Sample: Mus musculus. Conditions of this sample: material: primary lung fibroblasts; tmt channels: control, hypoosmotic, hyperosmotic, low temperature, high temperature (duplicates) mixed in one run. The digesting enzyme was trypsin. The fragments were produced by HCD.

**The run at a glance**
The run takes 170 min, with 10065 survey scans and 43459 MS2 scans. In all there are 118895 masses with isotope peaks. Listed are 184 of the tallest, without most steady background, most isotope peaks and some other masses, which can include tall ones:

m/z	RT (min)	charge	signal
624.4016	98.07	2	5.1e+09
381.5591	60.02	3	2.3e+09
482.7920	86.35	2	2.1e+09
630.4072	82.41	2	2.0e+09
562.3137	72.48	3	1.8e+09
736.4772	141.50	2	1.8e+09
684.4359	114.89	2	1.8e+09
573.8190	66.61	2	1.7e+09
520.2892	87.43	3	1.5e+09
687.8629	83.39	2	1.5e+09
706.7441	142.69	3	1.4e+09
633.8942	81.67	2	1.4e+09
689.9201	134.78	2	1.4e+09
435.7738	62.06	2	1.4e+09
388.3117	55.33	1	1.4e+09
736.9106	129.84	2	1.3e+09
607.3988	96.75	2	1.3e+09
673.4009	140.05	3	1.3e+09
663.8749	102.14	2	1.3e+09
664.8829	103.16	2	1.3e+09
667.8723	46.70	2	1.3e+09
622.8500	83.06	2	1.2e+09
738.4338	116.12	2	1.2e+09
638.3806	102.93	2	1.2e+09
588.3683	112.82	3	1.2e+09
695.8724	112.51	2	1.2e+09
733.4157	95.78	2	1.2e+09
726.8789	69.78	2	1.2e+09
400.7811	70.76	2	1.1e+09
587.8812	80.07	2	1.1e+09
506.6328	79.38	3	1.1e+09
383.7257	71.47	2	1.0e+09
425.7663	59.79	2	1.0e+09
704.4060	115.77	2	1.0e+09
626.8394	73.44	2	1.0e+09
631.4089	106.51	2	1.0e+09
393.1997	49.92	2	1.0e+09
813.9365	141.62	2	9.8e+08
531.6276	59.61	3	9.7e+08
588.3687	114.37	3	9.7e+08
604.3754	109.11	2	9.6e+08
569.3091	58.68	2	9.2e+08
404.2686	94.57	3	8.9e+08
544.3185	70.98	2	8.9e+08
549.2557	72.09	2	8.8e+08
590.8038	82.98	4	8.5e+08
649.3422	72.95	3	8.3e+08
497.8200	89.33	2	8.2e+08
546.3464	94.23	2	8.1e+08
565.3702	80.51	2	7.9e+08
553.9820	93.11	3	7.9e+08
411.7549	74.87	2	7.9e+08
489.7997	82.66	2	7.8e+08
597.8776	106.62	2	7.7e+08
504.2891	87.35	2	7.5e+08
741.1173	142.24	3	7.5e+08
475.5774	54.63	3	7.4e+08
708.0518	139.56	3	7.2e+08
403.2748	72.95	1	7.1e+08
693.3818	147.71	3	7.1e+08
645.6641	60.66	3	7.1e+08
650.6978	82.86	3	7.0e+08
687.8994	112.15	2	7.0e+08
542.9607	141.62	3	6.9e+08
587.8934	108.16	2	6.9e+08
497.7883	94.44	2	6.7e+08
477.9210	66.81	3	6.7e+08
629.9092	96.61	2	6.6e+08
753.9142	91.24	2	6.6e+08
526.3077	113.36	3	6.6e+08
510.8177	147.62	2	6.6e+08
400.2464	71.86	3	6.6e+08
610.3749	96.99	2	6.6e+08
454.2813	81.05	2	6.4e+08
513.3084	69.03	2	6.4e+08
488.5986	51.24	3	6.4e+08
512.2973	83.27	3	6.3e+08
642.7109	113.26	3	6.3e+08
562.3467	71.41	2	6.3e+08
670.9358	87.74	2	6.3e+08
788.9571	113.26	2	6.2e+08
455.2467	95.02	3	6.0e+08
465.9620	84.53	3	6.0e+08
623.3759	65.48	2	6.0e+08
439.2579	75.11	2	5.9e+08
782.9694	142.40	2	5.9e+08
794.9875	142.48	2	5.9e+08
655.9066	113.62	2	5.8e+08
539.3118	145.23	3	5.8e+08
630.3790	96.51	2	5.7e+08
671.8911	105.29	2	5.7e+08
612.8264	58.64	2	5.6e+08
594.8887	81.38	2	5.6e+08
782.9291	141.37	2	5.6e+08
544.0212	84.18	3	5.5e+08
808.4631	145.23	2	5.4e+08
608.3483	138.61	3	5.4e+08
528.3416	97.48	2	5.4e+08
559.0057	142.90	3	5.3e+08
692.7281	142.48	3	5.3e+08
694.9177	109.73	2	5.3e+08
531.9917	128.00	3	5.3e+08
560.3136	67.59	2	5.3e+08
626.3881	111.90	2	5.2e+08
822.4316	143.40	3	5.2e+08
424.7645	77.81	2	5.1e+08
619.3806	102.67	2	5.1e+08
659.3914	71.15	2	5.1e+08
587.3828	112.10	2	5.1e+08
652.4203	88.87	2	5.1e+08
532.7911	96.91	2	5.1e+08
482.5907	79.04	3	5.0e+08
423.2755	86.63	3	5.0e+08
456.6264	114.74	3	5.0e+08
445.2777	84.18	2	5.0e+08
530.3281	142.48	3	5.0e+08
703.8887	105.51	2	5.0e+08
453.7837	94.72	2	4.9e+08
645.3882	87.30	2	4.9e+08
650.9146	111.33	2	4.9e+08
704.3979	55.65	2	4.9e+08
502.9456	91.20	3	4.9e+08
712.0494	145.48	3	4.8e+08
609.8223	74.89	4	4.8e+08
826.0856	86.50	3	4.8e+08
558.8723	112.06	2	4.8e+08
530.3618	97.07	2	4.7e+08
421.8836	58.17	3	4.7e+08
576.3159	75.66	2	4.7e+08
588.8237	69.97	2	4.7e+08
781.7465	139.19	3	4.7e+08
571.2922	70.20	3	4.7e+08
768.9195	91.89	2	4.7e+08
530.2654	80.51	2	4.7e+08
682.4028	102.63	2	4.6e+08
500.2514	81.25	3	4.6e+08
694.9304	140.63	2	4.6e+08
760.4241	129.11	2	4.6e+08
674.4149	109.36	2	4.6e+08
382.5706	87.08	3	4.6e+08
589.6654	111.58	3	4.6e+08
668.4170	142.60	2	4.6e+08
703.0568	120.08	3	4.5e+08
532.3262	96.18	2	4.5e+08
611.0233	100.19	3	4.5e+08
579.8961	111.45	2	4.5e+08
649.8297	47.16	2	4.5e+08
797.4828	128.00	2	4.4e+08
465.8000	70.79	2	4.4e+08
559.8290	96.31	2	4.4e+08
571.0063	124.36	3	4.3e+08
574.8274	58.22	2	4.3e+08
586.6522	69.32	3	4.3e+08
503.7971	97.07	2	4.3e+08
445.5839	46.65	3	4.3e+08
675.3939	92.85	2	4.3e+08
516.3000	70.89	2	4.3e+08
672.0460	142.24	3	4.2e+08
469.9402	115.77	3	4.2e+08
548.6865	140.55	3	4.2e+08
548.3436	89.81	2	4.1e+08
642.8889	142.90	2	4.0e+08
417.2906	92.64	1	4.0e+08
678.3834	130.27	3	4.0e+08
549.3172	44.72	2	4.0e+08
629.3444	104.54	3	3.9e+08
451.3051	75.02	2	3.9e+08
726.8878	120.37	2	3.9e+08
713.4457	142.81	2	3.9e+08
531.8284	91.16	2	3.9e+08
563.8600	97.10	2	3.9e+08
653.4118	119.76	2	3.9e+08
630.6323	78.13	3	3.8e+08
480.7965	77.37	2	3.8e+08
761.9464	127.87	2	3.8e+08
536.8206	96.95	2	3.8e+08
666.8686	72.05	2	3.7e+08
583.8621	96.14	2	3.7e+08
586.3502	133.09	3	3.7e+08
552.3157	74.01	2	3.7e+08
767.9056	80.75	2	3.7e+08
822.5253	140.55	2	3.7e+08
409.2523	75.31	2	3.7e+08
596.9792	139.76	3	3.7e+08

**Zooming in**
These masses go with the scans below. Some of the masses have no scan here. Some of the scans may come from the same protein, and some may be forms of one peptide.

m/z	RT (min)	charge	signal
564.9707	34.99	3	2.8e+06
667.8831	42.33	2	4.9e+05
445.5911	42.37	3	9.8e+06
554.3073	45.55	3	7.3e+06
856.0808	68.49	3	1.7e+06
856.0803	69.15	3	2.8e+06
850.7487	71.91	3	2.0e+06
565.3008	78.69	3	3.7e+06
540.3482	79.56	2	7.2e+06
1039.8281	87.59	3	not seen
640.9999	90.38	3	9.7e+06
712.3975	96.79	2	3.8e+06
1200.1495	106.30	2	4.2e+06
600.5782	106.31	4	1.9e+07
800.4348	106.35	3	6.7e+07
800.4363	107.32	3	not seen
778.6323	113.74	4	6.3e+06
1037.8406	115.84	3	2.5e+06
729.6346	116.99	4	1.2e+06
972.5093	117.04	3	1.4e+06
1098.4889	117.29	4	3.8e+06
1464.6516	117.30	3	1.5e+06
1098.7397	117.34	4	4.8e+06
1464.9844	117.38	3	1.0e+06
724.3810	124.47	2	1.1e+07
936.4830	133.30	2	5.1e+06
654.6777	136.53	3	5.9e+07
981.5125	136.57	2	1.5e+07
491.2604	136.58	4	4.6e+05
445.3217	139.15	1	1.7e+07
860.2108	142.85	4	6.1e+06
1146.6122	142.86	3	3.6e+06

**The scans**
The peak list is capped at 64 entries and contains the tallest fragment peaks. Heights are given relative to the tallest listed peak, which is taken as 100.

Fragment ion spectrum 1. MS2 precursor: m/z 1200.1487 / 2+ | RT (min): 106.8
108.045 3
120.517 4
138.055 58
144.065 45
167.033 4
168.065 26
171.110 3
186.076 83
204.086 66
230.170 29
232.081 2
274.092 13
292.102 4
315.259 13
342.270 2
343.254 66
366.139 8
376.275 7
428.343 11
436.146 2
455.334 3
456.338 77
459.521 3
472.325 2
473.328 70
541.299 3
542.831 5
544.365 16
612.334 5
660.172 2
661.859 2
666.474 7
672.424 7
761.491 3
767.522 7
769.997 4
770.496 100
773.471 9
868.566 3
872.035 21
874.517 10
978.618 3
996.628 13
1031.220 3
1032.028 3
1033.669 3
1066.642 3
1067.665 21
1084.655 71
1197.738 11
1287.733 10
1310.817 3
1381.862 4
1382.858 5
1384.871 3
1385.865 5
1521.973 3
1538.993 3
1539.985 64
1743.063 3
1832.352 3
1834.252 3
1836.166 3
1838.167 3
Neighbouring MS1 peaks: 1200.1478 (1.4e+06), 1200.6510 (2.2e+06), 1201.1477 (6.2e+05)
Potential peptides:
1) (+229.16)-LIPLTTQAPK(+229.16) + O-linked sugar of composition HexNAc2Hex1NeuAc1 (+859.307 Da) (site open) (90%)
Assignments: 376.275 y(1), 473.328 y(2), 544.365 y(3), 672.424 y(4), 773.471 y(5), 874.517 y(6), 1084.655 y(8), 542.831 y(8)(2+), 1197.738 y(9), 343.254 b(1), 456.338 b(2), 666.474 b(4), 767.522 b(5), 868.566 b(6), 996.628 b(7), 1067.665 b(8), 1066.642 y(8)-H2O, 978.618 b(7)-H2O, 315.259 a(1), 428.343 a(2), 138.055 ox HexNAc fragment, 144.065 ox HexNAc fragment, 168.065 ox HexNAc-2H2O, 186.076 ox HexNAc-H2O, 204.086 ox HexNAc, 274.092 ox NeuAc-H2O, 292.102 ox NeuAc, 366.139 ox HexHexNAc, 770.496 Y0(2+), 872.035 Y1(2+), 1539.985 Y0, 1743.063 Y1, 541.299 int PLTTQ, 612.334 int PLTTQA, 230.170 cleaved tag

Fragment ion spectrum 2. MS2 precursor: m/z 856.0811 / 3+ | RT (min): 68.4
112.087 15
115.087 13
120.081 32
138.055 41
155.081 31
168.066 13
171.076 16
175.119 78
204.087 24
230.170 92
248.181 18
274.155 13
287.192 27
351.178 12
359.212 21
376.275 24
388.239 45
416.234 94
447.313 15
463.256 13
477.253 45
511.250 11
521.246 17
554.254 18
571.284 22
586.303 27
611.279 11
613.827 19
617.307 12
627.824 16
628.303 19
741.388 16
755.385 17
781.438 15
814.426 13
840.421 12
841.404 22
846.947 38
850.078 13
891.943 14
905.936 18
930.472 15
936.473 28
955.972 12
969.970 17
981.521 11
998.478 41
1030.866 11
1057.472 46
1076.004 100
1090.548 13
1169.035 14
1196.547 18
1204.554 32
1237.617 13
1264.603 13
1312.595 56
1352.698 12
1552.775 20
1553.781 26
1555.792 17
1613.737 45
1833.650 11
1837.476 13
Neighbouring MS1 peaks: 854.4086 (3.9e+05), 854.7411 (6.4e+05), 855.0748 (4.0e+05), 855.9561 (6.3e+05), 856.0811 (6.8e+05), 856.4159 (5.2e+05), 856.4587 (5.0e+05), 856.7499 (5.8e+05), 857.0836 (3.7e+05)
Potential peptides:
1) (+229.16)-GEP(+15.99)GPGGRPGFPGTP(+15.99)GMQGPP(+15.99)GER (35%)
2) something unlisted (65%)
Assignments: 175.119 y(1), 571.284 y(5), 628.303 y(6), 1057.472 y(10), 1312.595 y(13), 1613.737 y(16), 1076.004 y(22)(2+), 287.192 b(1), 416.234 b(2), 586.303 b(4), 477.253 b(8)(2+), 627.824 b(11)(2+), 755.385 b(14)(2+), 840.421 b(16)(2+), 905.936 b(17)(2+), 969.970 b(18)(2+), 998.478 b(19)(2+), 554.254 y(5)-NH3, 611.279 y(6)-NH3, 936.473 b(8)-NH3, 1090.548 b(10)-NH3, 1237.617 b(11)-NH3, 388.239 a(2), 850.078 p-H2O(3+), 155.081 int GP, 171.076 int P(+15.99)G, 112.087 immonium R-NH3, 120.081 immonium F, 230.170 cleaved tag

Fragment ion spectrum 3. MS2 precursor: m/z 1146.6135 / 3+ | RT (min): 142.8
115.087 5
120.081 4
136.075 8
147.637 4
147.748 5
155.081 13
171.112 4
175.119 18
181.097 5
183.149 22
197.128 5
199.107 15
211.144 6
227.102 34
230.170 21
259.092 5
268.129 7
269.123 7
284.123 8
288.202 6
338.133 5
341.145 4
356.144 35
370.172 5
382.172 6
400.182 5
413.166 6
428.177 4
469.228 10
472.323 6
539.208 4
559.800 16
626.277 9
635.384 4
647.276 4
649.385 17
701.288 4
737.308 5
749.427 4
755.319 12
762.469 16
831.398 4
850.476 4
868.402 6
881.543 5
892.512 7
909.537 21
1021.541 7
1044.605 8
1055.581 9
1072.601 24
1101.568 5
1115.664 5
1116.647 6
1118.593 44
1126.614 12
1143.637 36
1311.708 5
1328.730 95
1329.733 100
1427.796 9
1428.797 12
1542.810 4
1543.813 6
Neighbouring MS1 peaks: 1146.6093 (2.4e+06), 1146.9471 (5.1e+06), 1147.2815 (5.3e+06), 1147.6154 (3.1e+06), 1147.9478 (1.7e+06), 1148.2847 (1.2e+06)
Potential peptides:
1) QYK(+229.16)LFYAPTSGGPEELVPIPGNTNYAILR (99%)
Assignments: 175.119 y(1), 288.202 y(2), 472.323 y(4), 635.384 y(5), 749.427 y(6), 850.476 y(7), 1021.541 y(9), 1118.593 y(10), 559.800 y(10)(2+), 1328.730 y(12), 1427.796 y(13), 649.385 b(3), 762.469 b(4), 909.537 b(5), 1072.601 b(6), 1143.637 b(7), 1542.810 b(12), 1101.568 y(10)-NH3, 1311.708 y(12)-NH3, 892.512 b(5)-NH3, 1055.581 b(6)-NH3, 1126.614 b(7)-NH3, 881.543 a(5), 1044.605 a(6), 155.081 int GP, 171.112 int PT-CO, 181.097 int PT-H2O, 183.149 int PI-CO, 197.128 int VP, 199.107 int PT, 211.144 int PI, 227.102 int PE, 259.092 int EE, 269.123 int PGN, 284.123 int GPE, 338.133 int PEE-H2O, 341.145 int GGPE, 356.144 int PEE, 370.172 int PGNT, 400.182 int PTSGG, 413.166 int GPEE, 469.228 int PEEL, 647.276 int PGNTNY, 120.081 immonium F, 136.075 immonium Y, 230.170 cleaved tag, 1329.733 y(12) iso1, 1428.797 y(13) iso1, 1543.813 b(12) iso1

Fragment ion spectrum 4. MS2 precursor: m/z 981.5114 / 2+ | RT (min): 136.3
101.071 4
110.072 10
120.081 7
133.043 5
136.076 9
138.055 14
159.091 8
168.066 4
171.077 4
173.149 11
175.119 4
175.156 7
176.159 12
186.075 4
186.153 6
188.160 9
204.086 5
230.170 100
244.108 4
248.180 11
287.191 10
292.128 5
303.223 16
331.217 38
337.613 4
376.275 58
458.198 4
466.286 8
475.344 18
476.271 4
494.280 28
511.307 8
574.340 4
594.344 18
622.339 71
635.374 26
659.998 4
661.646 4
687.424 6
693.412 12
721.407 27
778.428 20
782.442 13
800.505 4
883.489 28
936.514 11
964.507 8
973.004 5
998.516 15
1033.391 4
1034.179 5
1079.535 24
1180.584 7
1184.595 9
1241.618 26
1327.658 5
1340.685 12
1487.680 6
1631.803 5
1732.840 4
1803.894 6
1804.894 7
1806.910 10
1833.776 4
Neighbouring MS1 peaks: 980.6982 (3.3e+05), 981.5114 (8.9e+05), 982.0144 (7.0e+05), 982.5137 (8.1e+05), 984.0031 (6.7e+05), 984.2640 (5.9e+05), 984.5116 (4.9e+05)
Potential peptides:
1) (+229.16)-TYQVGWDTFC(+57.02)VK(+229.16) (99%)
Assignments: 376.275 y(1), 475.344 y(2), 635.374 y(3), 782.442 y(4), 883.489 y(5), 998.516 y(6), 1184.595 y(7), 1241.618 y(8), 1340.685 y(9), 1631.803 y(11), 331.217 b(1), 494.280 b(2), 622.339 b(3), 721.407 b(4), 778.428 b(5), 964.507 b(6), 1079.535 b(7), 1180.584 b(8), 1327.658 b(9), 1487.680 b(10), 476.271 b(2)-H2O, 303.223 a(1), 466.286 a(2), 594.344 a(3), 693.412 a(4), 936.514 a(6), 973.004 p-NH3(2+), 244.108 int GW, 292.128 int YQ, 101.071 immonium Q, 120.081 immonium F, 133.043 immonium C(cam), 136.076 immonium Y, 159.091 immonium W, 230.170 cleaved tag

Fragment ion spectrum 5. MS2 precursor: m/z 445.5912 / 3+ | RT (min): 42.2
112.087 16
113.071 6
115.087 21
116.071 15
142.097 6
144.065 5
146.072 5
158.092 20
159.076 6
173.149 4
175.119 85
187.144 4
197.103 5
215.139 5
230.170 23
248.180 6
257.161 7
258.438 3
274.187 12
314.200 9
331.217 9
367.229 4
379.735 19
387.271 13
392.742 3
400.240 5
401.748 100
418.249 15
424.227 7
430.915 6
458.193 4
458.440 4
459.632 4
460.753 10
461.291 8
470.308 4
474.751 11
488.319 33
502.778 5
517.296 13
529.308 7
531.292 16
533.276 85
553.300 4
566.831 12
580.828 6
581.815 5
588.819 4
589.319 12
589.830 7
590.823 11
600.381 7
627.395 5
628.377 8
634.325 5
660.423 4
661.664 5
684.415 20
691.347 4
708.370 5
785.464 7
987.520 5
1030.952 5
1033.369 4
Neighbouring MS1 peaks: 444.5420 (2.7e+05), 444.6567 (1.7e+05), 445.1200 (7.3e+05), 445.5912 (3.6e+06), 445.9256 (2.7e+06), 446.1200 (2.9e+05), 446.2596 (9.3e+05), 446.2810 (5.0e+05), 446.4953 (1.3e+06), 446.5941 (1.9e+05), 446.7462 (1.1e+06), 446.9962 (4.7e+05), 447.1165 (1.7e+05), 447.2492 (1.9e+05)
Potential peptides:
1) (+229.16)-TSDTGRTLVR (99%)
Assignments: 175.119 y(1), 274.187 y(2), 387.271 y(3), 488.319 y(4), 401.748 y(7)(2+), 502.778 y(9)(2+), 331.217 b(1), 418.249 b(2), 533.276 b(3), 634.325 b(4), 691.347 b(5), 424.227 b(6)(2+), 474.751 b(7)(2+), 531.292 b(8)(2+), 580.828 b(9)(2+), 158.092 y(1)-NH3, 257.161 y(2)-NH3, 470.308 y(4)-H2O, 627.395 y(5)-NH3, 314.200 y(5)-NH3(2+), 684.415 y(6)-NH3, 785.464 y(7)-NH3, 392.742 y(7)-H2O(2+), 987.520 y(9)-NH3, 400.240 b(2)-H2O, 159.076 int TG, 187.144 int TL-CO, 215.139 int TL, 112.087 immonium R-NH3, 230.170 cleaved tag

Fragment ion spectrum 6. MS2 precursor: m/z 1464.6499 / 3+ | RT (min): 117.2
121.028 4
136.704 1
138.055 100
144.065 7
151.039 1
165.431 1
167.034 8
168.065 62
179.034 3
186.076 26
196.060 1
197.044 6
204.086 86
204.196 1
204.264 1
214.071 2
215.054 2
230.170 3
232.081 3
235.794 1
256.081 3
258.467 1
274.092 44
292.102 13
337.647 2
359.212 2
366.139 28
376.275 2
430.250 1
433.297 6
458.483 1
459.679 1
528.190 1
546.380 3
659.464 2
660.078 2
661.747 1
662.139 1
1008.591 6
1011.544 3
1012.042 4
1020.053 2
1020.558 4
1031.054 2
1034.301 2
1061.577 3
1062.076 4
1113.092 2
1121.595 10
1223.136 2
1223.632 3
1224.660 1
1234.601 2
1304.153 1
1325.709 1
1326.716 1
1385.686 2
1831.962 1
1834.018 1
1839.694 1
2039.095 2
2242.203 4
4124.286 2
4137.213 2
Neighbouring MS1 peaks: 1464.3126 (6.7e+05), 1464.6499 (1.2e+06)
Potential peptides:
1) (+229.16)-EAGNITTDGYEILGK(+229.16) with an N-glycan of about 2353 Da, composition not settled (90%)
Assignments: 376.275 y(1), 433.297 y(2), 546.380 y(3), 659.464 y(4), 1008.591 y(7), 1224.660 y(9), 1325.709 y(10), 359.212 b(1), 430.250 b(2), 138.055 ox HexNAc fragment, 144.065 ox HexNAc fragment, 168.065 ox HexNAc-2H2O, 186.076 ox HexNAc-H2O, 204.086 ox HexNAc, 366.139 ox HexHexNAc, 528.190 ox Hex2HexNAc, 1020.053 Y0(2+), 1121.595 Y1(2+), 1223.136 Y2(2+), 1304.153 Y3(2+), 2039.095 Y0, 230.170 cleaved tag, 1020.558 Y0(2+) iso1, 1223.632 Y2(2+) iso1, 1326.716 y(10) iso1

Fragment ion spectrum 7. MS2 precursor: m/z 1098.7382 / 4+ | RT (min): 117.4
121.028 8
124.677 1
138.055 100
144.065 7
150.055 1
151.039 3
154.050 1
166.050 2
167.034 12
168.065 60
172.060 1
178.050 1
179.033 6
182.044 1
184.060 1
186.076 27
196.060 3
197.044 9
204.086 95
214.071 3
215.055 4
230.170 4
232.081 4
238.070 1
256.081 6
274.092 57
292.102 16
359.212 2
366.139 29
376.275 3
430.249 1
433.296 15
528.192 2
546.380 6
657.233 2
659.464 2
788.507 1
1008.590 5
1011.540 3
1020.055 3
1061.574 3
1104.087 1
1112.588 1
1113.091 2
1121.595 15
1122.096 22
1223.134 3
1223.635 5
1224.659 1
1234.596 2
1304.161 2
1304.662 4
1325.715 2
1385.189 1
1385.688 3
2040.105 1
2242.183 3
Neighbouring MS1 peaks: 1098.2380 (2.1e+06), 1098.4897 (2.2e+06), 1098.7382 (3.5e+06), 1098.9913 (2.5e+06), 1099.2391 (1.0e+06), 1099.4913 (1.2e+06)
Potential peptides:
1) (+229.16)-EAGNITTDGYEILGK(+229.16), glycosylated (about 2353 Da of glycan, composition uncertain) (90%)
Assignments: 376.275 y(1), 433.296 y(2), 546.380 y(3), 659.464 y(4), 788.507 y(5), 1008.590 y(7), 1224.659 y(9), 1325.715 y(10), 359.212 b(1), 430.249 b(2), 138.055 ox HexNAc fragment, 144.065 ox HexNAc fragment, 168.065 ox HexNAc-2H2O, 186.076 ox HexNAc-H2O, 204.086 ox HexNAc, 366.139 ox HexHexNAc, 528.192 ox Hex2HexNAc, 1020.055 Y0(2+), 1121.595 Y1(2+), 1223.134 Y2(2+), 1304.161 Y3(2+), 1385.189 Y4(2+), 2242.183 Y1, 230.170 cleaved tag, 1122.096 Y1(2+) iso1, 1223.635 Y2(2+) iso1, 1304.662 Y3(2+) iso1, 1385.688 Y4(2+) iso1

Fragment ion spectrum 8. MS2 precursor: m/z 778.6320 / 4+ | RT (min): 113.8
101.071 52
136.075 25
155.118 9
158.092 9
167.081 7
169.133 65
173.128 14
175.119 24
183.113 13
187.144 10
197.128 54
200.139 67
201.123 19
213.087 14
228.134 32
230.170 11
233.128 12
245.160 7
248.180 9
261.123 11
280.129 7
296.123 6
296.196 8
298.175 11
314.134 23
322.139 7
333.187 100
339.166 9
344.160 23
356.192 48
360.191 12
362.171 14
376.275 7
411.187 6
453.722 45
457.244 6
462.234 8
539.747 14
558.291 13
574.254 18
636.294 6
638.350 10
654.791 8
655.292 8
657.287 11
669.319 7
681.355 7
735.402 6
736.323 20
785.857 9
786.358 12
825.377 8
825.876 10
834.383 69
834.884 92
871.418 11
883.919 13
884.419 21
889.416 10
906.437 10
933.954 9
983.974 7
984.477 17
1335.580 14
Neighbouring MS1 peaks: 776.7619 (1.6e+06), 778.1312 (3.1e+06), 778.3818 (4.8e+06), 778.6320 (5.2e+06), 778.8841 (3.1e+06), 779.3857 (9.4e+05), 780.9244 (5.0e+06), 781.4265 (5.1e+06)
Potential peptides:
1) (+229.16)-QPDTPYTITVVPVYTEGDGGRTSDTGR (90%)
Assignments: 175.119 y(1), 333.187 y(3), 636.294 y(6), 906.437 y(9), 453.722 y(9)(2+), 539.747 y(11)(2+), 654.791 y(13)(2+), 736.323 y(14)(2+), 785.857 y(15)(2+), 834.383 y(16)(2+), 883.919 y(17)(2+), 983.974 y(19)(2+), 158.092 y(1)-NH3, 889.416 y(9)-NH3, 825.377 y(16)-H2O(2+), 825.876 y(16)-NH3(2+), 296.123 int PDT-H2O, 296.196 int VVP, 314.134 int PDT, 344.160 int TPY-H2O, 360.191 int PVY, 362.171 int TPY, 411.187 int PDTP, 101.071 immonium Q, 136.075 immonium Y, 230.170 cleaved tag, 655.292 y(13)(2+) iso1, 786.358 y(15)(2+) iso1, 834.884 y(16)(2+) iso1, 884.419 y(17)(2+) iso1

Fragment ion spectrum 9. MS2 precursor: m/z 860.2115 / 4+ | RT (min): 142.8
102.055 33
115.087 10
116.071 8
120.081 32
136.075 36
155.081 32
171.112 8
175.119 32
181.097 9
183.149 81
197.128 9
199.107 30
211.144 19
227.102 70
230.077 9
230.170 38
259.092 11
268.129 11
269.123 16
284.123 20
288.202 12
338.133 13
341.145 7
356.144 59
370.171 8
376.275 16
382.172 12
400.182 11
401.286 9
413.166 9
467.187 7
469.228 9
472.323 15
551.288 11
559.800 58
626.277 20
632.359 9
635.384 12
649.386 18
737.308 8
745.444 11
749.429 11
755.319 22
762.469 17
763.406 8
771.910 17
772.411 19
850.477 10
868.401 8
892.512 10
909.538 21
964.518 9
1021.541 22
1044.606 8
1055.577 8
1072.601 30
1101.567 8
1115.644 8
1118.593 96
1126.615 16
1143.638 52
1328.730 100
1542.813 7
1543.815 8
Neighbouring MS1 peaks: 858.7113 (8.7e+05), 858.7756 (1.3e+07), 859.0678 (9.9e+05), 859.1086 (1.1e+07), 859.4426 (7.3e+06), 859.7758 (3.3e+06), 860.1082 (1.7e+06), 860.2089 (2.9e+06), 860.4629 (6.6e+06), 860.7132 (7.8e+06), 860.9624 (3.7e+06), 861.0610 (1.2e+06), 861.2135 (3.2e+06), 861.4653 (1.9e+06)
The same neutral mass as scan 3, in a different charge state and at about the same time. Shared peaks include that scan's y(4), y(5), y(6), y(7), y(9), y(10), y(10)(2+) and y(12).
Potential peptides:
1) QYK(+229.16)LFYAPTSGGPEELVPIPGNTNYAILR (99%)
Assignments: 175.119 y(1), 288.202 y(2), 401.286 y(3), 472.323 y(4), 635.384 y(5), 749.429 y(6), 850.477 y(7), 964.518 y(8), 1021.541 y(9), 1118.593 y(10), 559.800 y(10)(2+), 1328.730 y(12), 649.386 b(3), 762.469 b(4), 909.538 b(5), 1072.601 b(6), 1143.638 b(7), 1542.813 b(12), 771.910 b(12)(2+), 1101.567 y(10)-NH3, 551.288 y(10)-NH3(2+), 632.359 b(3)-NH3, 745.444 b(4)-NH3, 892.512 b(5)-NH3, 1126.615 b(7)-NH3, 1044.606 a(6), 1115.644 a(7), 155.081 int GP, 171.112 int PT-CO, 181.097 int PT-H2O, 183.149 int PI-CO, 197.128 int VP, 199.107 int PT, 211.144 int PI, 227.102 int PE, 259.092 int EE, 269.123 int PGN, 284.123 int GPE, 338.133 int PEE-H2O, 341.145 int GGPE, 356.144 int PEE, 370.171 int PGNT, 400.182 int PTSGG, 413.166 int GPEE, 469.228 int PEEL, 102.055 immonium E, 120.081 immonium F, 136.075 immonium Y, 230.170 cleaved tag, 772.411 b(12)(2+) iso1, 1543.815 b(12) iso1

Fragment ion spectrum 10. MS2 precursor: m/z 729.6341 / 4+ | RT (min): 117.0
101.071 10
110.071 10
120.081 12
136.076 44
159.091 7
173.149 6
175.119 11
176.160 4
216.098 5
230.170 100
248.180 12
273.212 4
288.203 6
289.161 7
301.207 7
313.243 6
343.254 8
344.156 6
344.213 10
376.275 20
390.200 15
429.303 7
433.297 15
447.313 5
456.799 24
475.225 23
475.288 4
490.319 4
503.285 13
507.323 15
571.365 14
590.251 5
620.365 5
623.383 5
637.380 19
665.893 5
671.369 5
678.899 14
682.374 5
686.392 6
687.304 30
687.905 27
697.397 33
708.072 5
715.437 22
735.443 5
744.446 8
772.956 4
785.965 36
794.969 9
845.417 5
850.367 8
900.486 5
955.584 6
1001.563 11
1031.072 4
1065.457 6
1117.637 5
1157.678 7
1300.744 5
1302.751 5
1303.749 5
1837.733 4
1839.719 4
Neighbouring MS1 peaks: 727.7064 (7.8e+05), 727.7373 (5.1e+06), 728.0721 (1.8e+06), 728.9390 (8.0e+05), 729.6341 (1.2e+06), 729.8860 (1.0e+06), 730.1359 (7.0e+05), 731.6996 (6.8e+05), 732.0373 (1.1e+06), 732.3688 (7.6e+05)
Potential peptides:
1) (+229.16)-LK(+229.16)PDTPYTITVYSQYPDGEGGR (99%)
Assignments: 175.119 y(1), 289.161 y(3), 475.225 y(5), 590.251 y(6), 687.304 y(7), 344.156 y(7)(2+), 850.367 y(8), 1065.457 y(10), 343.254 b(1), 456.799 b(4)(2+), 507.323 b(5)(2+), 637.380 b(7)(2+), 687.905 b(8)(2+), 744.446 b(9)(2+), 794.969 b(10)(2+), 678.899 b(8)-H2O(2+), 735.443 b(9)-H2O(2+), 785.965 b(10)-H2O(2+), 101.071 immonium Q, 136.076 immonium Y, 230.170 cleaved tag

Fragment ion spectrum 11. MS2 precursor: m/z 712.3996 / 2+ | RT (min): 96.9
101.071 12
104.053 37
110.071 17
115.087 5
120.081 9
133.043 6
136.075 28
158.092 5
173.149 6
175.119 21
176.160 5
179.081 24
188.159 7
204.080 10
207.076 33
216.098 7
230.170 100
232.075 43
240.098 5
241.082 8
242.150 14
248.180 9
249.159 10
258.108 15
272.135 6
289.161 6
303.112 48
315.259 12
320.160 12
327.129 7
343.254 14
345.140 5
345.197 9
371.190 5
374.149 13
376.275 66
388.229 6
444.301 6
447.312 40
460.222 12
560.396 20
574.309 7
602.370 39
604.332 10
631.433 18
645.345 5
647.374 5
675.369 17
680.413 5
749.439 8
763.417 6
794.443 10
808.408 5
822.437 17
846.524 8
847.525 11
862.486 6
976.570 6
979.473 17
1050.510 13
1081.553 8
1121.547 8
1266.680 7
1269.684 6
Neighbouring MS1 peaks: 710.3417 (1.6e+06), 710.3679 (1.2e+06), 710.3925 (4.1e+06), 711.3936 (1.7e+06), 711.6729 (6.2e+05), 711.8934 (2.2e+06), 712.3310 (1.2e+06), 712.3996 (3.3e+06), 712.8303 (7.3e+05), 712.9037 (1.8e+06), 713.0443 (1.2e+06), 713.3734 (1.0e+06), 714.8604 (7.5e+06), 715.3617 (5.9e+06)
Potential peptides:
1) (+229.16)-LTC(+57.02)AFPEK(+229.16) (90%)
Assignments: 376.275 y(1), 602.370 y(3), 749.439 y(4), 1081.553 y(7), 343.254 b(1), 444.301 b(2), 604.332 b(3), 675.369 b(4), 822.437 b(5), 315.259 a(1), 647.374 a(4), 794.443 a(5), 120.081 immonium F, 133.043 immonium C(cam), 230.170 cleaved tag

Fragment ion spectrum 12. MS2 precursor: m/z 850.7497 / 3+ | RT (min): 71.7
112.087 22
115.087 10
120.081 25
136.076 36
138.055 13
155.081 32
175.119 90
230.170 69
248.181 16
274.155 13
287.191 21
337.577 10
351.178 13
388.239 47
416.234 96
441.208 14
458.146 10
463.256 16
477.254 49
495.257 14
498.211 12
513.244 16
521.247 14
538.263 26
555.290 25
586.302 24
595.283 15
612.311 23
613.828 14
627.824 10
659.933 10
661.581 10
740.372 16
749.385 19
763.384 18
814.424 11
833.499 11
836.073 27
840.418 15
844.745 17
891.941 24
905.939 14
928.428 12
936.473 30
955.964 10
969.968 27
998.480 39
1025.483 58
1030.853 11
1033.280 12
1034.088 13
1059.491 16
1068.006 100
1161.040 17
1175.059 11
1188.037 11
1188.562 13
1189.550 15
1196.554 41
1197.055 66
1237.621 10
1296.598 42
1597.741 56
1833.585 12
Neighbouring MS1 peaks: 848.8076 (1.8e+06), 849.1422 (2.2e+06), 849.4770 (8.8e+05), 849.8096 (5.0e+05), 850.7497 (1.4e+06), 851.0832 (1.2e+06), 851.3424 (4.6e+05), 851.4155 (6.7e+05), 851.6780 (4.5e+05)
Potential peptides:
1) (+229.16)-GEP(+15.99)GPGGRPGFP(+15.99)GTPGMQGPPGER (70%)
2) something unlisted (30%)
Assignments: 175.119 y(1), 555.290 y(5), 612.311 y(6), 928.428 y(9), 1025.483 y(10), 513.244 y(10)(2+), 1296.598 y(13), 1597.741 y(16), 1068.006 y(22)(2+), 287.191 b(1), 416.234 b(2), 586.302 b(4), 740.372 b(6), 477.254 b(8)(2+), 627.824 b(11)(2+), 763.384 b(14)(2+), 840.418 b(16)(2+), 905.939 b(17)(2+), 969.968 b(18)(2+), 998.480 b(19)(2+), 1188.562 b(23)(2+), 441.208 y(4)-NH3, 538.263 y(5)-NH3, 595.283 y(6)-NH3, 1059.491 y(22)-NH3(2+), 936.473 b(8)-NH3, 1237.621 b(11)-NH3, 388.239 a(2), 844.745 p-H2O(3+), 155.081 int GP, 112.087 immonium R-NH3, 120.081 immonium F, 230.170 cleaved tag

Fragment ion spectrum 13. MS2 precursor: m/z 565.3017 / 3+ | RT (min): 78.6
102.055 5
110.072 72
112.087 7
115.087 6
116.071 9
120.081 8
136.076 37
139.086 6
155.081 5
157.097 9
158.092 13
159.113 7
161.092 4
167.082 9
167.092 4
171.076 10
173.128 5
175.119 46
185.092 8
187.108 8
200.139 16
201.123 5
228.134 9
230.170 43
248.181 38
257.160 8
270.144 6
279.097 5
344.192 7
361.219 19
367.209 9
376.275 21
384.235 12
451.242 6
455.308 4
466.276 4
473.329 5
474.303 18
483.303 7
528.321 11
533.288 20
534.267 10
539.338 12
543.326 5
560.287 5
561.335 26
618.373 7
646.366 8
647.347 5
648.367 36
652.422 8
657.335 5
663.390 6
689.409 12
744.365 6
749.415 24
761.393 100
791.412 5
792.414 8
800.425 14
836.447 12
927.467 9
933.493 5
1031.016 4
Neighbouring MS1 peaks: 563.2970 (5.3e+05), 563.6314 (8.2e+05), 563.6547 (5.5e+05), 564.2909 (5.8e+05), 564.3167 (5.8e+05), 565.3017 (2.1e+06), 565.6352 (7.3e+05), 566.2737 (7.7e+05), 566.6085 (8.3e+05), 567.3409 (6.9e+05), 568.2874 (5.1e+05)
Potential peptides:
1) NLRVYDPSTSSLSVR (99%)
Assignments: 175.119 y(1), 361.219 y(3), 474.303 y(4), 561.335 y(5), 648.367 y(6), 749.415 y(7), 836.447 y(8), 933.493 y(9), 228.134 b(2), 384.235 b(3), 483.303 b(4), 646.366 b(5), 761.393 b(6), 158.092 y(1)-NH3, 257.160 y(2)-NH3, 344.192 y(3)-NH3, 543.326 y(5)-H2O, 367.209 b(3)-NH3, 466.276 b(4)-NH3, 744.365 b(6)-NH3, 927.467 b(8)-H2O, 200.139 a(2), 455.308 a(4), 618.373 a(5), 157.097 int PS-CO, 159.113 int SV-CO, 167.082 int PS-H2O, 173.128 int SL-CO, 185.092 int PS, 187.108 int SV, 201.123 int SL, 279.097 int YD, 534.267 int RVYD, 112.087 immonium R-NH3, 136.076 immonium Y

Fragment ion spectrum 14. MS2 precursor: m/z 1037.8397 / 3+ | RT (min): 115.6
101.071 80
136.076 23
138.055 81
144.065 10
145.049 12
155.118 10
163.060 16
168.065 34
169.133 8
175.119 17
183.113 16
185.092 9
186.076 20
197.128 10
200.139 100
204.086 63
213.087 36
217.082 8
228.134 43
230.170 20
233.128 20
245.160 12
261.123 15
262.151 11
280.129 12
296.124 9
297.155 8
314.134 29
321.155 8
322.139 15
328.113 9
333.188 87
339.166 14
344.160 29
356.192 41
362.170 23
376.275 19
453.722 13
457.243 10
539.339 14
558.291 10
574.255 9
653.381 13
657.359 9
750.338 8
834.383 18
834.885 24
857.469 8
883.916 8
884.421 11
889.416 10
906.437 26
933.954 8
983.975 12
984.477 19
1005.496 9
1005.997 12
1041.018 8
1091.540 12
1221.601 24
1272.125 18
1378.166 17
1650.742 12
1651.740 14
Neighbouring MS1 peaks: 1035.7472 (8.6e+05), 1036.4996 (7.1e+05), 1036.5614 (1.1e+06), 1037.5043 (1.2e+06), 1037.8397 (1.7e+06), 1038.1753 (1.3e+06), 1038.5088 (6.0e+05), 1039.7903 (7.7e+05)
The same neutral mass as scan 8, at another charge, but 2 min later. Recurring here: that scan's y(1), y(3), y(9), y(9)(2+), y(16)(2+), y(17)(2+) and y(19)(2+).
Potential peptides:
1) (+229.16)-QPDTPYTITVVPVYTEGDGGRTSDTGR (60%)
2) something unlisted (40%)
Assignments: 175.119 y(1), 333.188 y(3), 906.437 y(9), 453.722 y(9)(2+), 834.383 y(16)(2+), 883.916 y(17)(2+), 983.975 y(19)(2+), 889.416 y(9)-NH3, 1650.742 y(16)-NH3, 101.071 immonium Q, 136.076 immonium Y, 230.170 cleaved tag, 834.885 y(16)(2+) iso1, 884.421 y(17)(2+) iso1, 984.477 y(19)(2+) iso1, 1651.740 y(16)-NH3 iso1

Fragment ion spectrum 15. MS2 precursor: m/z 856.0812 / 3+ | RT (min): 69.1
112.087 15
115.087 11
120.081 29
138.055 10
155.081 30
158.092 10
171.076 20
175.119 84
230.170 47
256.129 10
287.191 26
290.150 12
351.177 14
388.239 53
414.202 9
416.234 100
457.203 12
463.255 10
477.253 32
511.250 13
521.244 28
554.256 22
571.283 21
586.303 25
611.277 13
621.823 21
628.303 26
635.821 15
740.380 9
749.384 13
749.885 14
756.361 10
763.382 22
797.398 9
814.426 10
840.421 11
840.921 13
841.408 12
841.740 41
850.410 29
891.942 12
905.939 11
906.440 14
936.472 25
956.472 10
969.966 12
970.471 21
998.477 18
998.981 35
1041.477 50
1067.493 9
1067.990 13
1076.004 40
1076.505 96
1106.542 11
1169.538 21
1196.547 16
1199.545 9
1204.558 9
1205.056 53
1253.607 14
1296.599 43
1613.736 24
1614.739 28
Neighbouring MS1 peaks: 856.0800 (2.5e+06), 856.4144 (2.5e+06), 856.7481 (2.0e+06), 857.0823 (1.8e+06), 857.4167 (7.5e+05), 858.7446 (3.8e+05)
Potential peptides:
1) (+229.16)-GEP(+15.99)GPGGRP(+15.99)GFPGTPGMQGPP(+15.99)GER (70%)
2) something unlisted (30%)
Assignments: 175.119 y(1), 571.283 y(5), 628.303 y(6), 756.361 y(7), 1041.477 y(10), 521.244 y(10)(2+), 1199.545 y(12), 1296.599 y(13), 1613.736 y(16), 1076.004 y(22)(2+), 287.191 b(1), 416.234 b(2), 586.303 b(4), 740.380 b(6), 797.398 b(7), 477.253 b(8)(2+), 635.821 b(11)(2+), 763.382 b(14)(2+), 840.421 b(16)(2+), 905.939 b(17)(2+), 969.966 b(18)(2+), 998.477 b(19)(2+), 158.092 y(1)-NH3, 457.203 y(4)-NH3, 554.256 y(5)-NH3, 611.277 y(6)-NH3, 1067.493 y(22)-NH3(2+), 936.472 b(8)-NH3, 1106.542 b(10)-NH3, 1253.607 b(11)-NH3, 388.239 a(2), 850.410 p-NH3(3+), 155.081 int GP, 171.076 int P(+15.99)G, 256.129 int PGT, 112.087 immonium R-NH3, 120.081 immonium F, 230.170 cleaved tag, 840.921 b(16)(2+) iso1, 906.440 b(17)(2+) iso1, 970.471 b(18)(2+) iso1, 998.981 b(19)(2+) iso1, 1067.990 y(22)-NH3(2+) iso1, 1076.505 y(22)(2+) iso1, 1614.739 y(16) iso1

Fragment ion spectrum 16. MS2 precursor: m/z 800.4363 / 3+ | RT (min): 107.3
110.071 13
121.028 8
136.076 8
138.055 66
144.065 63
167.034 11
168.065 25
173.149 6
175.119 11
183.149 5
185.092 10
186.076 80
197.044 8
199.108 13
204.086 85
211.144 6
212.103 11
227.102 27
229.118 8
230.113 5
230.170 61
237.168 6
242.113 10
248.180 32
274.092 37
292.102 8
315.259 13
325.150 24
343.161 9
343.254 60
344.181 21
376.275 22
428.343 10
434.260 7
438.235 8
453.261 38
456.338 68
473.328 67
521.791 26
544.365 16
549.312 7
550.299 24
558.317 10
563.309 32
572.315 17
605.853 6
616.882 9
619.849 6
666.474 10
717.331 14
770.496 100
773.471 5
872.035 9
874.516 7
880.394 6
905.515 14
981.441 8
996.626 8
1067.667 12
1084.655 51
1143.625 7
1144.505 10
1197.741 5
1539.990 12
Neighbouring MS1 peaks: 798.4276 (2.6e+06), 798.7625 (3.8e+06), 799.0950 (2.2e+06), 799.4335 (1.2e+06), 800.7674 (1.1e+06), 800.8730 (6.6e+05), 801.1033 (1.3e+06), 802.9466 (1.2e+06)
Potential peptides:
1) (+229.16)-LIPLTTQAPK(+229.16), carrying O-linked sugar of composition HexNAc2Hex1NeuAc1 (+859.307 Da) at an undetermined site (90%)
Assignments: 376.275 y(1), 473.328 y(2), 237.168 y(2)(2+), 544.365 y(3), 773.471 y(5), 874.516 y(6), 1084.655 y(8), 1197.741 y(9), 343.254 b(1), 456.338 b(2), 666.474 b(4), 996.626 b(7), 1067.667 b(8), 315.259 a(1), 428.343 a(2), 138.055 ox HexNAc fragment, 144.065 ox HexNAc fragment, 168.065 ox HexNAc-2H2O, 186.076 ox HexNAc-H2O, 204.086 ox HexNAc, 274.092 ox NeuAc-H2O, 292.102 ox NeuAc, 770.496 Y0(2+), 872.035 Y1(2+), 1539.990 Y0, 183.149 int IP-CO, 211.144 int IP, 212.103 int TQ-H2O, 230.113 int TQ, 230.170 cleaved tag

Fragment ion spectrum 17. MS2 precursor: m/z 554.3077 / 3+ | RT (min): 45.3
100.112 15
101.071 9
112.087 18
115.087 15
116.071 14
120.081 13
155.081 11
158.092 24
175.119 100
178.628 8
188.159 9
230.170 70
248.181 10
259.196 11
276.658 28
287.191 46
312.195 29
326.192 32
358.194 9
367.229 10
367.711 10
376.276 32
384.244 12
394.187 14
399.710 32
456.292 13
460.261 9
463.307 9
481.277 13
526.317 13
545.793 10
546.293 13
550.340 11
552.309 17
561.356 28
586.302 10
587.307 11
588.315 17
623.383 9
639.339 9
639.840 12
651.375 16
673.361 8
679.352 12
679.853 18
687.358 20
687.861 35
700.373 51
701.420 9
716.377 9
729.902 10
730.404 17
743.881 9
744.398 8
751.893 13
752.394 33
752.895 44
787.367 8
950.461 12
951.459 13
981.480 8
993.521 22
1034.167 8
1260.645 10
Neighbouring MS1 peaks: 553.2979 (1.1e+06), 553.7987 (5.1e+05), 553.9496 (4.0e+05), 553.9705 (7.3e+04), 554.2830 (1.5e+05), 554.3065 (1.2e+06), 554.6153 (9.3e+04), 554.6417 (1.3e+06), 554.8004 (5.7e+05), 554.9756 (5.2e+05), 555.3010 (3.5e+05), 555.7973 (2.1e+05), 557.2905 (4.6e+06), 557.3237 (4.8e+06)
Potential peptides:
1) (+229.16)-GPP(+15.99)GPPGRPGNSGIR (65%)
2) something unlisted (35%)
Assignments: 175.119 y(1), 700.373 y(7), 639.339 y(13)(2+), 687.861 y(14)(2+), 287.191 b(1), 384.244 b(2), 481.277 b(8)(2+), 687.358 b(13)(2+), 158.092 y(1)-NH3, 993.521 y(10)-NH3, 545.793 y(11)-NH3(2+), 1260.645 y(13)-NH3, 679.352 y(14)-NH3(2+), 730.404 b(6)-H2O, 259.196 a(1), 112.087 immonium R-NH3, 230.170 cleaved tag, 546.293 y(11)-NH3(2+) iso1, 639.840 y(13)(2+) iso1, 679.853 y(14)-NH3(2+) iso1

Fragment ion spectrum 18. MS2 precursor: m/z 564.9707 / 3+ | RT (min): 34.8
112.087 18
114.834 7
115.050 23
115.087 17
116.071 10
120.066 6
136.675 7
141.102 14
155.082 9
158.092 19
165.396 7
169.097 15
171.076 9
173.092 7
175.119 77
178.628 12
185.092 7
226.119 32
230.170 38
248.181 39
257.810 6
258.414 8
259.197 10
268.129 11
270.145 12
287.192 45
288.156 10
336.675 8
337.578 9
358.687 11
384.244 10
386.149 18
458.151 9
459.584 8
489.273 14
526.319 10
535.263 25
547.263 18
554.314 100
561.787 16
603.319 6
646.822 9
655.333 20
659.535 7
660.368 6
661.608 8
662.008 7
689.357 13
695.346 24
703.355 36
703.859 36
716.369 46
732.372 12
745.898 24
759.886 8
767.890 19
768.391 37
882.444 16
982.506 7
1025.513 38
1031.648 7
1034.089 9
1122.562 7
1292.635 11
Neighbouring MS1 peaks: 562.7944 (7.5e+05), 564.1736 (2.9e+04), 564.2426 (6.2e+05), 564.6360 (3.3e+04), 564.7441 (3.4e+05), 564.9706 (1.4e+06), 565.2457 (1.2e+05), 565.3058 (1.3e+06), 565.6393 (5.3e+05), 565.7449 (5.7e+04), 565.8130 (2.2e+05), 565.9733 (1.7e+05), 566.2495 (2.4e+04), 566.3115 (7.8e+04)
Potential peptides:
1) (+229.16)-GPP(+15.99)GPP(+15.99)GRP(+15.99)GNSGIR (75%)
2) something unlisted (25%)
Assignments: 175.119 y(1), 603.319 y(6), 716.369 y(7), 358.687 y(7)(2+), 655.333 y(13)(2+), 703.859 y(14)(2+), 287.192 b(1), 384.244 b(2), 554.314 b(4), 489.273 b(8)(2+), 703.355 b(13)(2+), 158.092 y(1)-NH3, 1025.513 y(10)-NH3, 1122.562 y(11)-NH3, 561.787 y(11)-NH3(2+), 1292.635 y(13)-NH3, 646.822 y(13)-NH3(2+), 695.346 y(14)-NH3(2+), 259.197 a(1), 526.319 a(4), 155.082 int GP, 171.076 int P(+15.99)G, 268.129 int PP(+15.99)G, 112.087 immonium R-NH3, 230.170 cleaved tag

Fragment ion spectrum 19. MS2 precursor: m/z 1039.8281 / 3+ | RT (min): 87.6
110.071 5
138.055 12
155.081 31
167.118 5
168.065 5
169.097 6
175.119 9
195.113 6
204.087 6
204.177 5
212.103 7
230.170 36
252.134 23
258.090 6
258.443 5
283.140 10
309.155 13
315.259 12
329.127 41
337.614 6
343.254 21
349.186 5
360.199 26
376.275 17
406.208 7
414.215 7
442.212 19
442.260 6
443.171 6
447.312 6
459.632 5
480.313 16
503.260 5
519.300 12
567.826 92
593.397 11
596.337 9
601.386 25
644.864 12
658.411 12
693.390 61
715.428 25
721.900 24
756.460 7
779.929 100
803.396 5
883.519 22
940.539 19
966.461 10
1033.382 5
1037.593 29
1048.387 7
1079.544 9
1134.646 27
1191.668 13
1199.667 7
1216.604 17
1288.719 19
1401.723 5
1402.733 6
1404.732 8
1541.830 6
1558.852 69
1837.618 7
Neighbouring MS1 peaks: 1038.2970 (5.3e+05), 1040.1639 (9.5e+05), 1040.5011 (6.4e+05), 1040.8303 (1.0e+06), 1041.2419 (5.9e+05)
Potential peptides:
1) C(+57.02)PALPNAC(+57.02)TC(+57.02)TQDSVGPPGPPGPAGGPGAK(+229.16) (99%)
Assignments: 376.275 y(1), 447.312 y(2), 601.386 y(4), 658.411 y(5), 715.428 y(6), 883.519 y(8), 442.260 y(8)(2+), 940.539 y(9), 1037.593 y(10), 519.300 y(10)(2+), 1134.646 y(11), 567.826 y(11)(2+), 1191.668 y(12), 596.337 y(12)(2+), 1288.719 y(13), 644.864 y(13)(2+), 693.390 y(14)(2+), 721.900 y(15)(2+), 258.090 b(2), 329.127 b(3), 442.212 b(4), 414.215 a(4), 155.081 int GP, 167.118 int PP-CO, 169.097 int PA, 195.113 int PP, 212.103 int PN, 252.134 int GPP, 283.140 int PNA, 309.155 int GPPG, 349.186 int PPGP, 406.208 int PGPPG, 443.171 int PNAC(+57.02), 503.260 int PPGPPG, 230.170 cleaved tag

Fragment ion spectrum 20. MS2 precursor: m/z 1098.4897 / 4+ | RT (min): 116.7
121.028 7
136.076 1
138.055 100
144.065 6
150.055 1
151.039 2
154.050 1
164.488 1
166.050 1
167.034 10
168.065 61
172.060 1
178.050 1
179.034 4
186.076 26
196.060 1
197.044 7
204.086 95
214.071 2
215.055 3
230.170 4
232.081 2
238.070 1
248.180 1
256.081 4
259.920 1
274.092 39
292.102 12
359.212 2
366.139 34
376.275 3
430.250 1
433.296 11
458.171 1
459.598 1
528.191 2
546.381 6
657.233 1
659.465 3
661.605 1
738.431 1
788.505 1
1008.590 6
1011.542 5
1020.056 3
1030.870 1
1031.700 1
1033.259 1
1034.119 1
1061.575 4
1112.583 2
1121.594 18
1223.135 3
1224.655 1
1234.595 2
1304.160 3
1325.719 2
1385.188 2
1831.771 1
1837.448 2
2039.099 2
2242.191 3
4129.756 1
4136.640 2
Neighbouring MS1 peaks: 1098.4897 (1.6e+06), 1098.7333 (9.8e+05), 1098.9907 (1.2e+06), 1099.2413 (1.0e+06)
Potential peptides:
1) (+229.16)-EAGNITTDGYEILGK(+229.16) carrying about 2352 Da of N-glycan of unsettled composition (90%)
Assignments: 376.275 y(1), 433.296 y(2), 546.381 y(3), 659.465 y(4), 788.505 y(5), 1008.590 y(7), 1224.655 y(9), 1325.719 y(10), 359.212 b(1), 430.250 b(2), 138.055 ox HexNAc fragment, 144.065 ox HexNAc fragment, 168.065 ox HexNAc-2H2O, 186.076 ox HexNAc-H2O, 204.086 ox HexNAc, 274.092 ox NeuAc-H2O, 292.102 ox NeuAc, 366.139 ox HexHexNAc, 528.191 ox Hex2HexNAc, 657.233 ox HexHexNAcNeuAc, 1020.056 Y0(2+), 1121.594 Y1(2+), 1223.135 Y2(2+), 1304.160 Y3(2+), 1385.188 Y4(2+), 2039.099 Y0, 2242.191 Y1, 136.076 immonium Y, 230.170 cleaved tag

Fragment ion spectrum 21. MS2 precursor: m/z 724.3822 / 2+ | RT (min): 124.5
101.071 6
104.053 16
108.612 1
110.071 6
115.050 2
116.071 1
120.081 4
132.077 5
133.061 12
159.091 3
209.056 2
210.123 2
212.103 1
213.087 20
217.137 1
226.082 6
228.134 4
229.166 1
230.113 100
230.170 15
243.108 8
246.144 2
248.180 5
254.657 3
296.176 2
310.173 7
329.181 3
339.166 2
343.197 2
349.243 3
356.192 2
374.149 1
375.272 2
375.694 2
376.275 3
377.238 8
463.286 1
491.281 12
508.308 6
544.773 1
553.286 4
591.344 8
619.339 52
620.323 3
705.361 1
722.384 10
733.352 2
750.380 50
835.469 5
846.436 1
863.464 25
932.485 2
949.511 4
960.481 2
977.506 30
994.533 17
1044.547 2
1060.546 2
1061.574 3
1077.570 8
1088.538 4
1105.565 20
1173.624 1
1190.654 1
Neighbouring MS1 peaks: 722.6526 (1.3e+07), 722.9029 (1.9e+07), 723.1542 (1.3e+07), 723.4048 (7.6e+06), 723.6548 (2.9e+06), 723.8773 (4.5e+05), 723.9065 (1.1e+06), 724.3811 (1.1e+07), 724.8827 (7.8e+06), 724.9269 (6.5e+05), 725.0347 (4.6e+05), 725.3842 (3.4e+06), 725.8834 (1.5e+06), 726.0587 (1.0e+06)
Potential peptides:
1) (+229.16)-FNQMLNQIPN (99%)
Assignments: 133.061 y(1), 230.113 y(2), 343.197 y(3), 377.238 b(1), 491.281 b(2), 619.339 b(3), 750.380 b(4), 863.464 b(5), 977.506 b(6), 1105.565 b(7), 115.050 y(1)-H2O, 212.103 y(2)-H2O, 213.087 y(2)-NH3, 733.352 b(4)-NH3, 846.436 b(5)-NH3, 960.481 b(6)-NH3, 1088.538 b(7)-NH3, 349.243 a(1), 463.286 a(2), 591.344 a(3), 722.384 a(4), 835.469 a(5), 949.511 a(6), 1077.570 a(7), 228.134 int LN, 243.108 int NQ, 356.192 int LNQ, 374.149 int NQM, 101.071 immonium Q, 104.053 immonium M, 120.081 immonium F, 230.170 cleaved tag

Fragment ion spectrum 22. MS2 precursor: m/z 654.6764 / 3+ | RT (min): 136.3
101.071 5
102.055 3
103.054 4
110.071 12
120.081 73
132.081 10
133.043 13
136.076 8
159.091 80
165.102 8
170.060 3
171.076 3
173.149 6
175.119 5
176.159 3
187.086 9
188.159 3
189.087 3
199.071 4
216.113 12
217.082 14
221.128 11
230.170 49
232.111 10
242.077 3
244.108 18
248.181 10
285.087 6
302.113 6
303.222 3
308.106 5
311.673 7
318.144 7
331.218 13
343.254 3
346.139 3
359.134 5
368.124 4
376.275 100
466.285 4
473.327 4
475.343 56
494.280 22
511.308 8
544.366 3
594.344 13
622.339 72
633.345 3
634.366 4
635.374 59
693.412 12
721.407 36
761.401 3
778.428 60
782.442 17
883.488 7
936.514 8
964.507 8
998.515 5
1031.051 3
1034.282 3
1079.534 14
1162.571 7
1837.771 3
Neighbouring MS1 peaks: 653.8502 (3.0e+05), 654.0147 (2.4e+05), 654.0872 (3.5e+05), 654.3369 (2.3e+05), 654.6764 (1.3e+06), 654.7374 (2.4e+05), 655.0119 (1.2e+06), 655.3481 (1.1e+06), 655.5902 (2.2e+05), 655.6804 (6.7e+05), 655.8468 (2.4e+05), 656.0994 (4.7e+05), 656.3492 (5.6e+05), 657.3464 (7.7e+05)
The same neutral mass as scan 4, in a different charge state and at about the same time. Recurring here: scan 4's b(6), b(7), y(1), y(2), y(3), y(4), y(5) and y(6).
Potential peptides:
1) (+229.16)-TYQVGWDTFC(+57.02)VK(+229.16) (99%)
Assignments: 376.275 y(1), 475.343 y(2), 635.374 y(3), 782.442 y(4), 883.488 y(5), 998.515 y(6), 331.218 b(1), 494.280 b(2), 622.339 b(3), 721.407 b(4), 778.428 b(5), 964.507 b(6), 1079.534 b(7), 761.401 b(5)-NH3, 1162.571 b(8)-H2O, 303.222 a(1), 466.285 a(2), 594.344 a(3), 693.412 a(4), 936.514 a(6), 189.087 int DT-CO, 199.071 int DT-H2O, 216.113 int GW-CO, 217.082 int DT, 244.108 int GW, 302.113 int WD, 308.106 int FC(+57.02), 359.134 int GWD, 101.071 immonium Q, 120.081 immonium F, 133.043 immonium C(cam), 136.076 immonium Y, 159.091 immonium W, 230.170 cleaved tag

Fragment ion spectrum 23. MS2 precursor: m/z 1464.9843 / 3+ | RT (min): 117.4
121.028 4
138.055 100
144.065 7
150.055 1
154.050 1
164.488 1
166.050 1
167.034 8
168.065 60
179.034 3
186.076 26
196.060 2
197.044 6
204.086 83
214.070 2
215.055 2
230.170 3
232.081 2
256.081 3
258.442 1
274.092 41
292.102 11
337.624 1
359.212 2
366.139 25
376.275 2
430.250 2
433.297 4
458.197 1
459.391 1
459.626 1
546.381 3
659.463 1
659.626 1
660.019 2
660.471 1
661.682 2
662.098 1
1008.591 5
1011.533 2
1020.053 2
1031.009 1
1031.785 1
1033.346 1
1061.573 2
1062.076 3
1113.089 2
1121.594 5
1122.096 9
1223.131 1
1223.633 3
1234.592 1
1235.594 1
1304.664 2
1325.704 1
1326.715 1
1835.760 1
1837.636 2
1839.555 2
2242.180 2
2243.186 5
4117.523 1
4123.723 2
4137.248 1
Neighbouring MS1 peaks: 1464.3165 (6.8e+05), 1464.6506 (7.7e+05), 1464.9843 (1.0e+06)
Potential peptides:
1) (+229.16)-EAGNITTDGYEILGK(+229.16) with an N-glycan of about 2353 Da, composition not settled, taking the precursor as the M+1 isotope peak (90%)
Assignments: 376.275 y(1), 433.297 y(2), 546.381 y(3), 659.463 y(4), 1008.591 y(7), 1325.704 y(10), 359.212 b(1), 430.250 b(2), 138.055 ox HexNAc fragment, 144.065 ox HexNAc fragment, 168.065 ox HexNAc-2H2O, 186.076 ox HexNAc-H2O, 204.086 ox HexNAc, 366.139 ox HexHexNAc, 1020.053 Y0(2+), 1121.594 Y1(2+), 1223.131 Y2(2+), 2242.180 Y1, 230.170 cleaved tag, 1122.096 Y1(2+) iso1, 1223.633 Y2(2+) iso1, 1326.715 y(10) iso1, 2243.186 Y1 iso1

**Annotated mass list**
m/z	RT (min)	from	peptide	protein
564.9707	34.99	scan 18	(+229.16)-GPP(+15.99)GPP(+15.99)GRP(+15.99)GNSGIR (uncertain)	Col12a1, if the peptide is right
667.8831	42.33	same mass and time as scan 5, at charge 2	(+229.16)-TSDTGRTLVR	Col12a1
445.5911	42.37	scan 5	(+229.16)-TSDTGRTLVR	Col12a1
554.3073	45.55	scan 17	(+229.16)-GPP(+15.99)GPPGRPGNSGIR (uncertain)	Col12a1, if the peptide is right
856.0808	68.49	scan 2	(+229.16)-GEP(+15.99)GPGGRPGFPGTP(+15.99)GMQGPP(+15.99)GER (only a guess)	Col12a1, if the peptide is right
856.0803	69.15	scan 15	(+229.16)-GEP(+15.99)GPGGRP(+15.99)GFPGTPGMQGPP(+15.99)GER (uncertain)	Col12a1, if the peptide is right
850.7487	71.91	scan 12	(+229.16)-GEP(+15.99)GPGGRPGFP(+15.99)GTPGMQGPPGER (uncertain)	Col12a1, if the peptide is right
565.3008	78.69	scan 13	NLRVYDPSTSSLSVR	Col12a1
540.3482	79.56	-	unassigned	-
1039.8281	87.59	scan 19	C(+57.02)PALPNAC(+57.02)TC(+57.02)TQDSVGPPGPPGPAGGPGAK(+229.16)	Col12a1
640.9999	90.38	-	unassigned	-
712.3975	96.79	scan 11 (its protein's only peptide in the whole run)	(+229.16)-LTC(+57.02)AFPEK(+229.16)	Tpbg (rests on one peptide)
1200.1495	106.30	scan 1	(+229.16)-LIPLTTQAPK(+229.16) with O-linked sugar of composition HexNAc2Hex1NeuAc1 (+859.307 Da); the site is not settled	Col12a1
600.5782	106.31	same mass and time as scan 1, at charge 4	(+229.16)-LIPLTTQAPK(+229.16) with O-linked sugar of composition HexNAc2Hex1NeuAc1 (+859.307 Da) (unlocalised)	Col12a1
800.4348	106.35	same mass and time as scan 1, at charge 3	(+229.16)-LIPLTTQAPK(+229.16) with O-linked sugar of composition HexNAc2Hex1NeuAc1 (+859.307 Da); the site is not settled	Col12a1
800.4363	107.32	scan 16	(+229.16)-LIPLTTQAPK(+229.16) + O-linked sugar of composition HexNAc2Hex1NeuAc1 (+859.307 Da) (site open)	Col12a1
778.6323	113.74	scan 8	(+229.16)-QPDTPYTITVVPVYTEGDGGRTSDTGR	Col12a1
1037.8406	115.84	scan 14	(+229.16)-QPDTPYTITVVPVYTEGDGGRTSDTGR (uncertain)	Col12a1, if the peptide is right
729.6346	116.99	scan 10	(+229.16)-LK(+229.16)PDTPYTITVYSQYPDGEGGR	Col12a1
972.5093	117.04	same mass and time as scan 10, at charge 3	(+229.16)-LK(+229.16)PDTPYTITVYSQYPDGEGGR	Col12a1
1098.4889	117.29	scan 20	(+229.16)-EAGNITTDGYEILGK(+229.16), glycosylated (about 2352 Da of glycan, composition uncertain)	Col12a1
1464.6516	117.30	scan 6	(+229.16)-EAGNITTDGYEILGK(+229.16) carrying about 2353 Da of N-glycan of unsettled composition	Col12a1
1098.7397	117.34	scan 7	(+229.16)-EAGNITTDGYEILGK(+229.16) plus an N-glycan near 2353 Da; its composition is open	Col12a1
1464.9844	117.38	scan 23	(+229.16)-EAGNITTDGYEILGK(+229.16), glycosylated (about 2353 Da of glycan, composition uncertain), taking the precursor as the M+1 isotope peak	Col12a1
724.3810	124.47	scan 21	(+229.16)-FNQMLNQIPN	Col12a1
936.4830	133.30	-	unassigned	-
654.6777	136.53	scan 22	(+229.16)-TYQVGWDTFC(+57.02)VK(+229.16)	Col12a1
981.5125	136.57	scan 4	(+229.16)-TYQVGWDTFC(+57.02)VK(+229.16)	Col12a1
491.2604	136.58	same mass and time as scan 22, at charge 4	(+229.16)-TYQVGWDTFC(+57.02)VK(+229.16)	Col12a1
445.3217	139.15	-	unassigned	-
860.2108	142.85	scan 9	QYK(+229.16)LFYAPTSGGPEELVPIPGNTNYAILR	Col12a1
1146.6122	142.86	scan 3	QYK(+229.16)LFYAPTSGGPEELVPIPGNTNYAILR	Col12a1

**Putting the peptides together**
- Scans 1, 3, 4, 5, 6, 7, 8, 9, 10, 13, 16, 19, 20, 21, 22 and 23: 10 peptides of Collagen alpha-1(XII) chain (Col12a1, Q60847). These scans cover residues 1746-1755, 1815-1836, 1851-1865, 1875-1903, 1906-1936, 2214-2225, 2678-2692, 2734-2763 and 2925-2934 of its 3120 residues. Scans 2, 12, 14, 15, 17 and 18 may belong here too.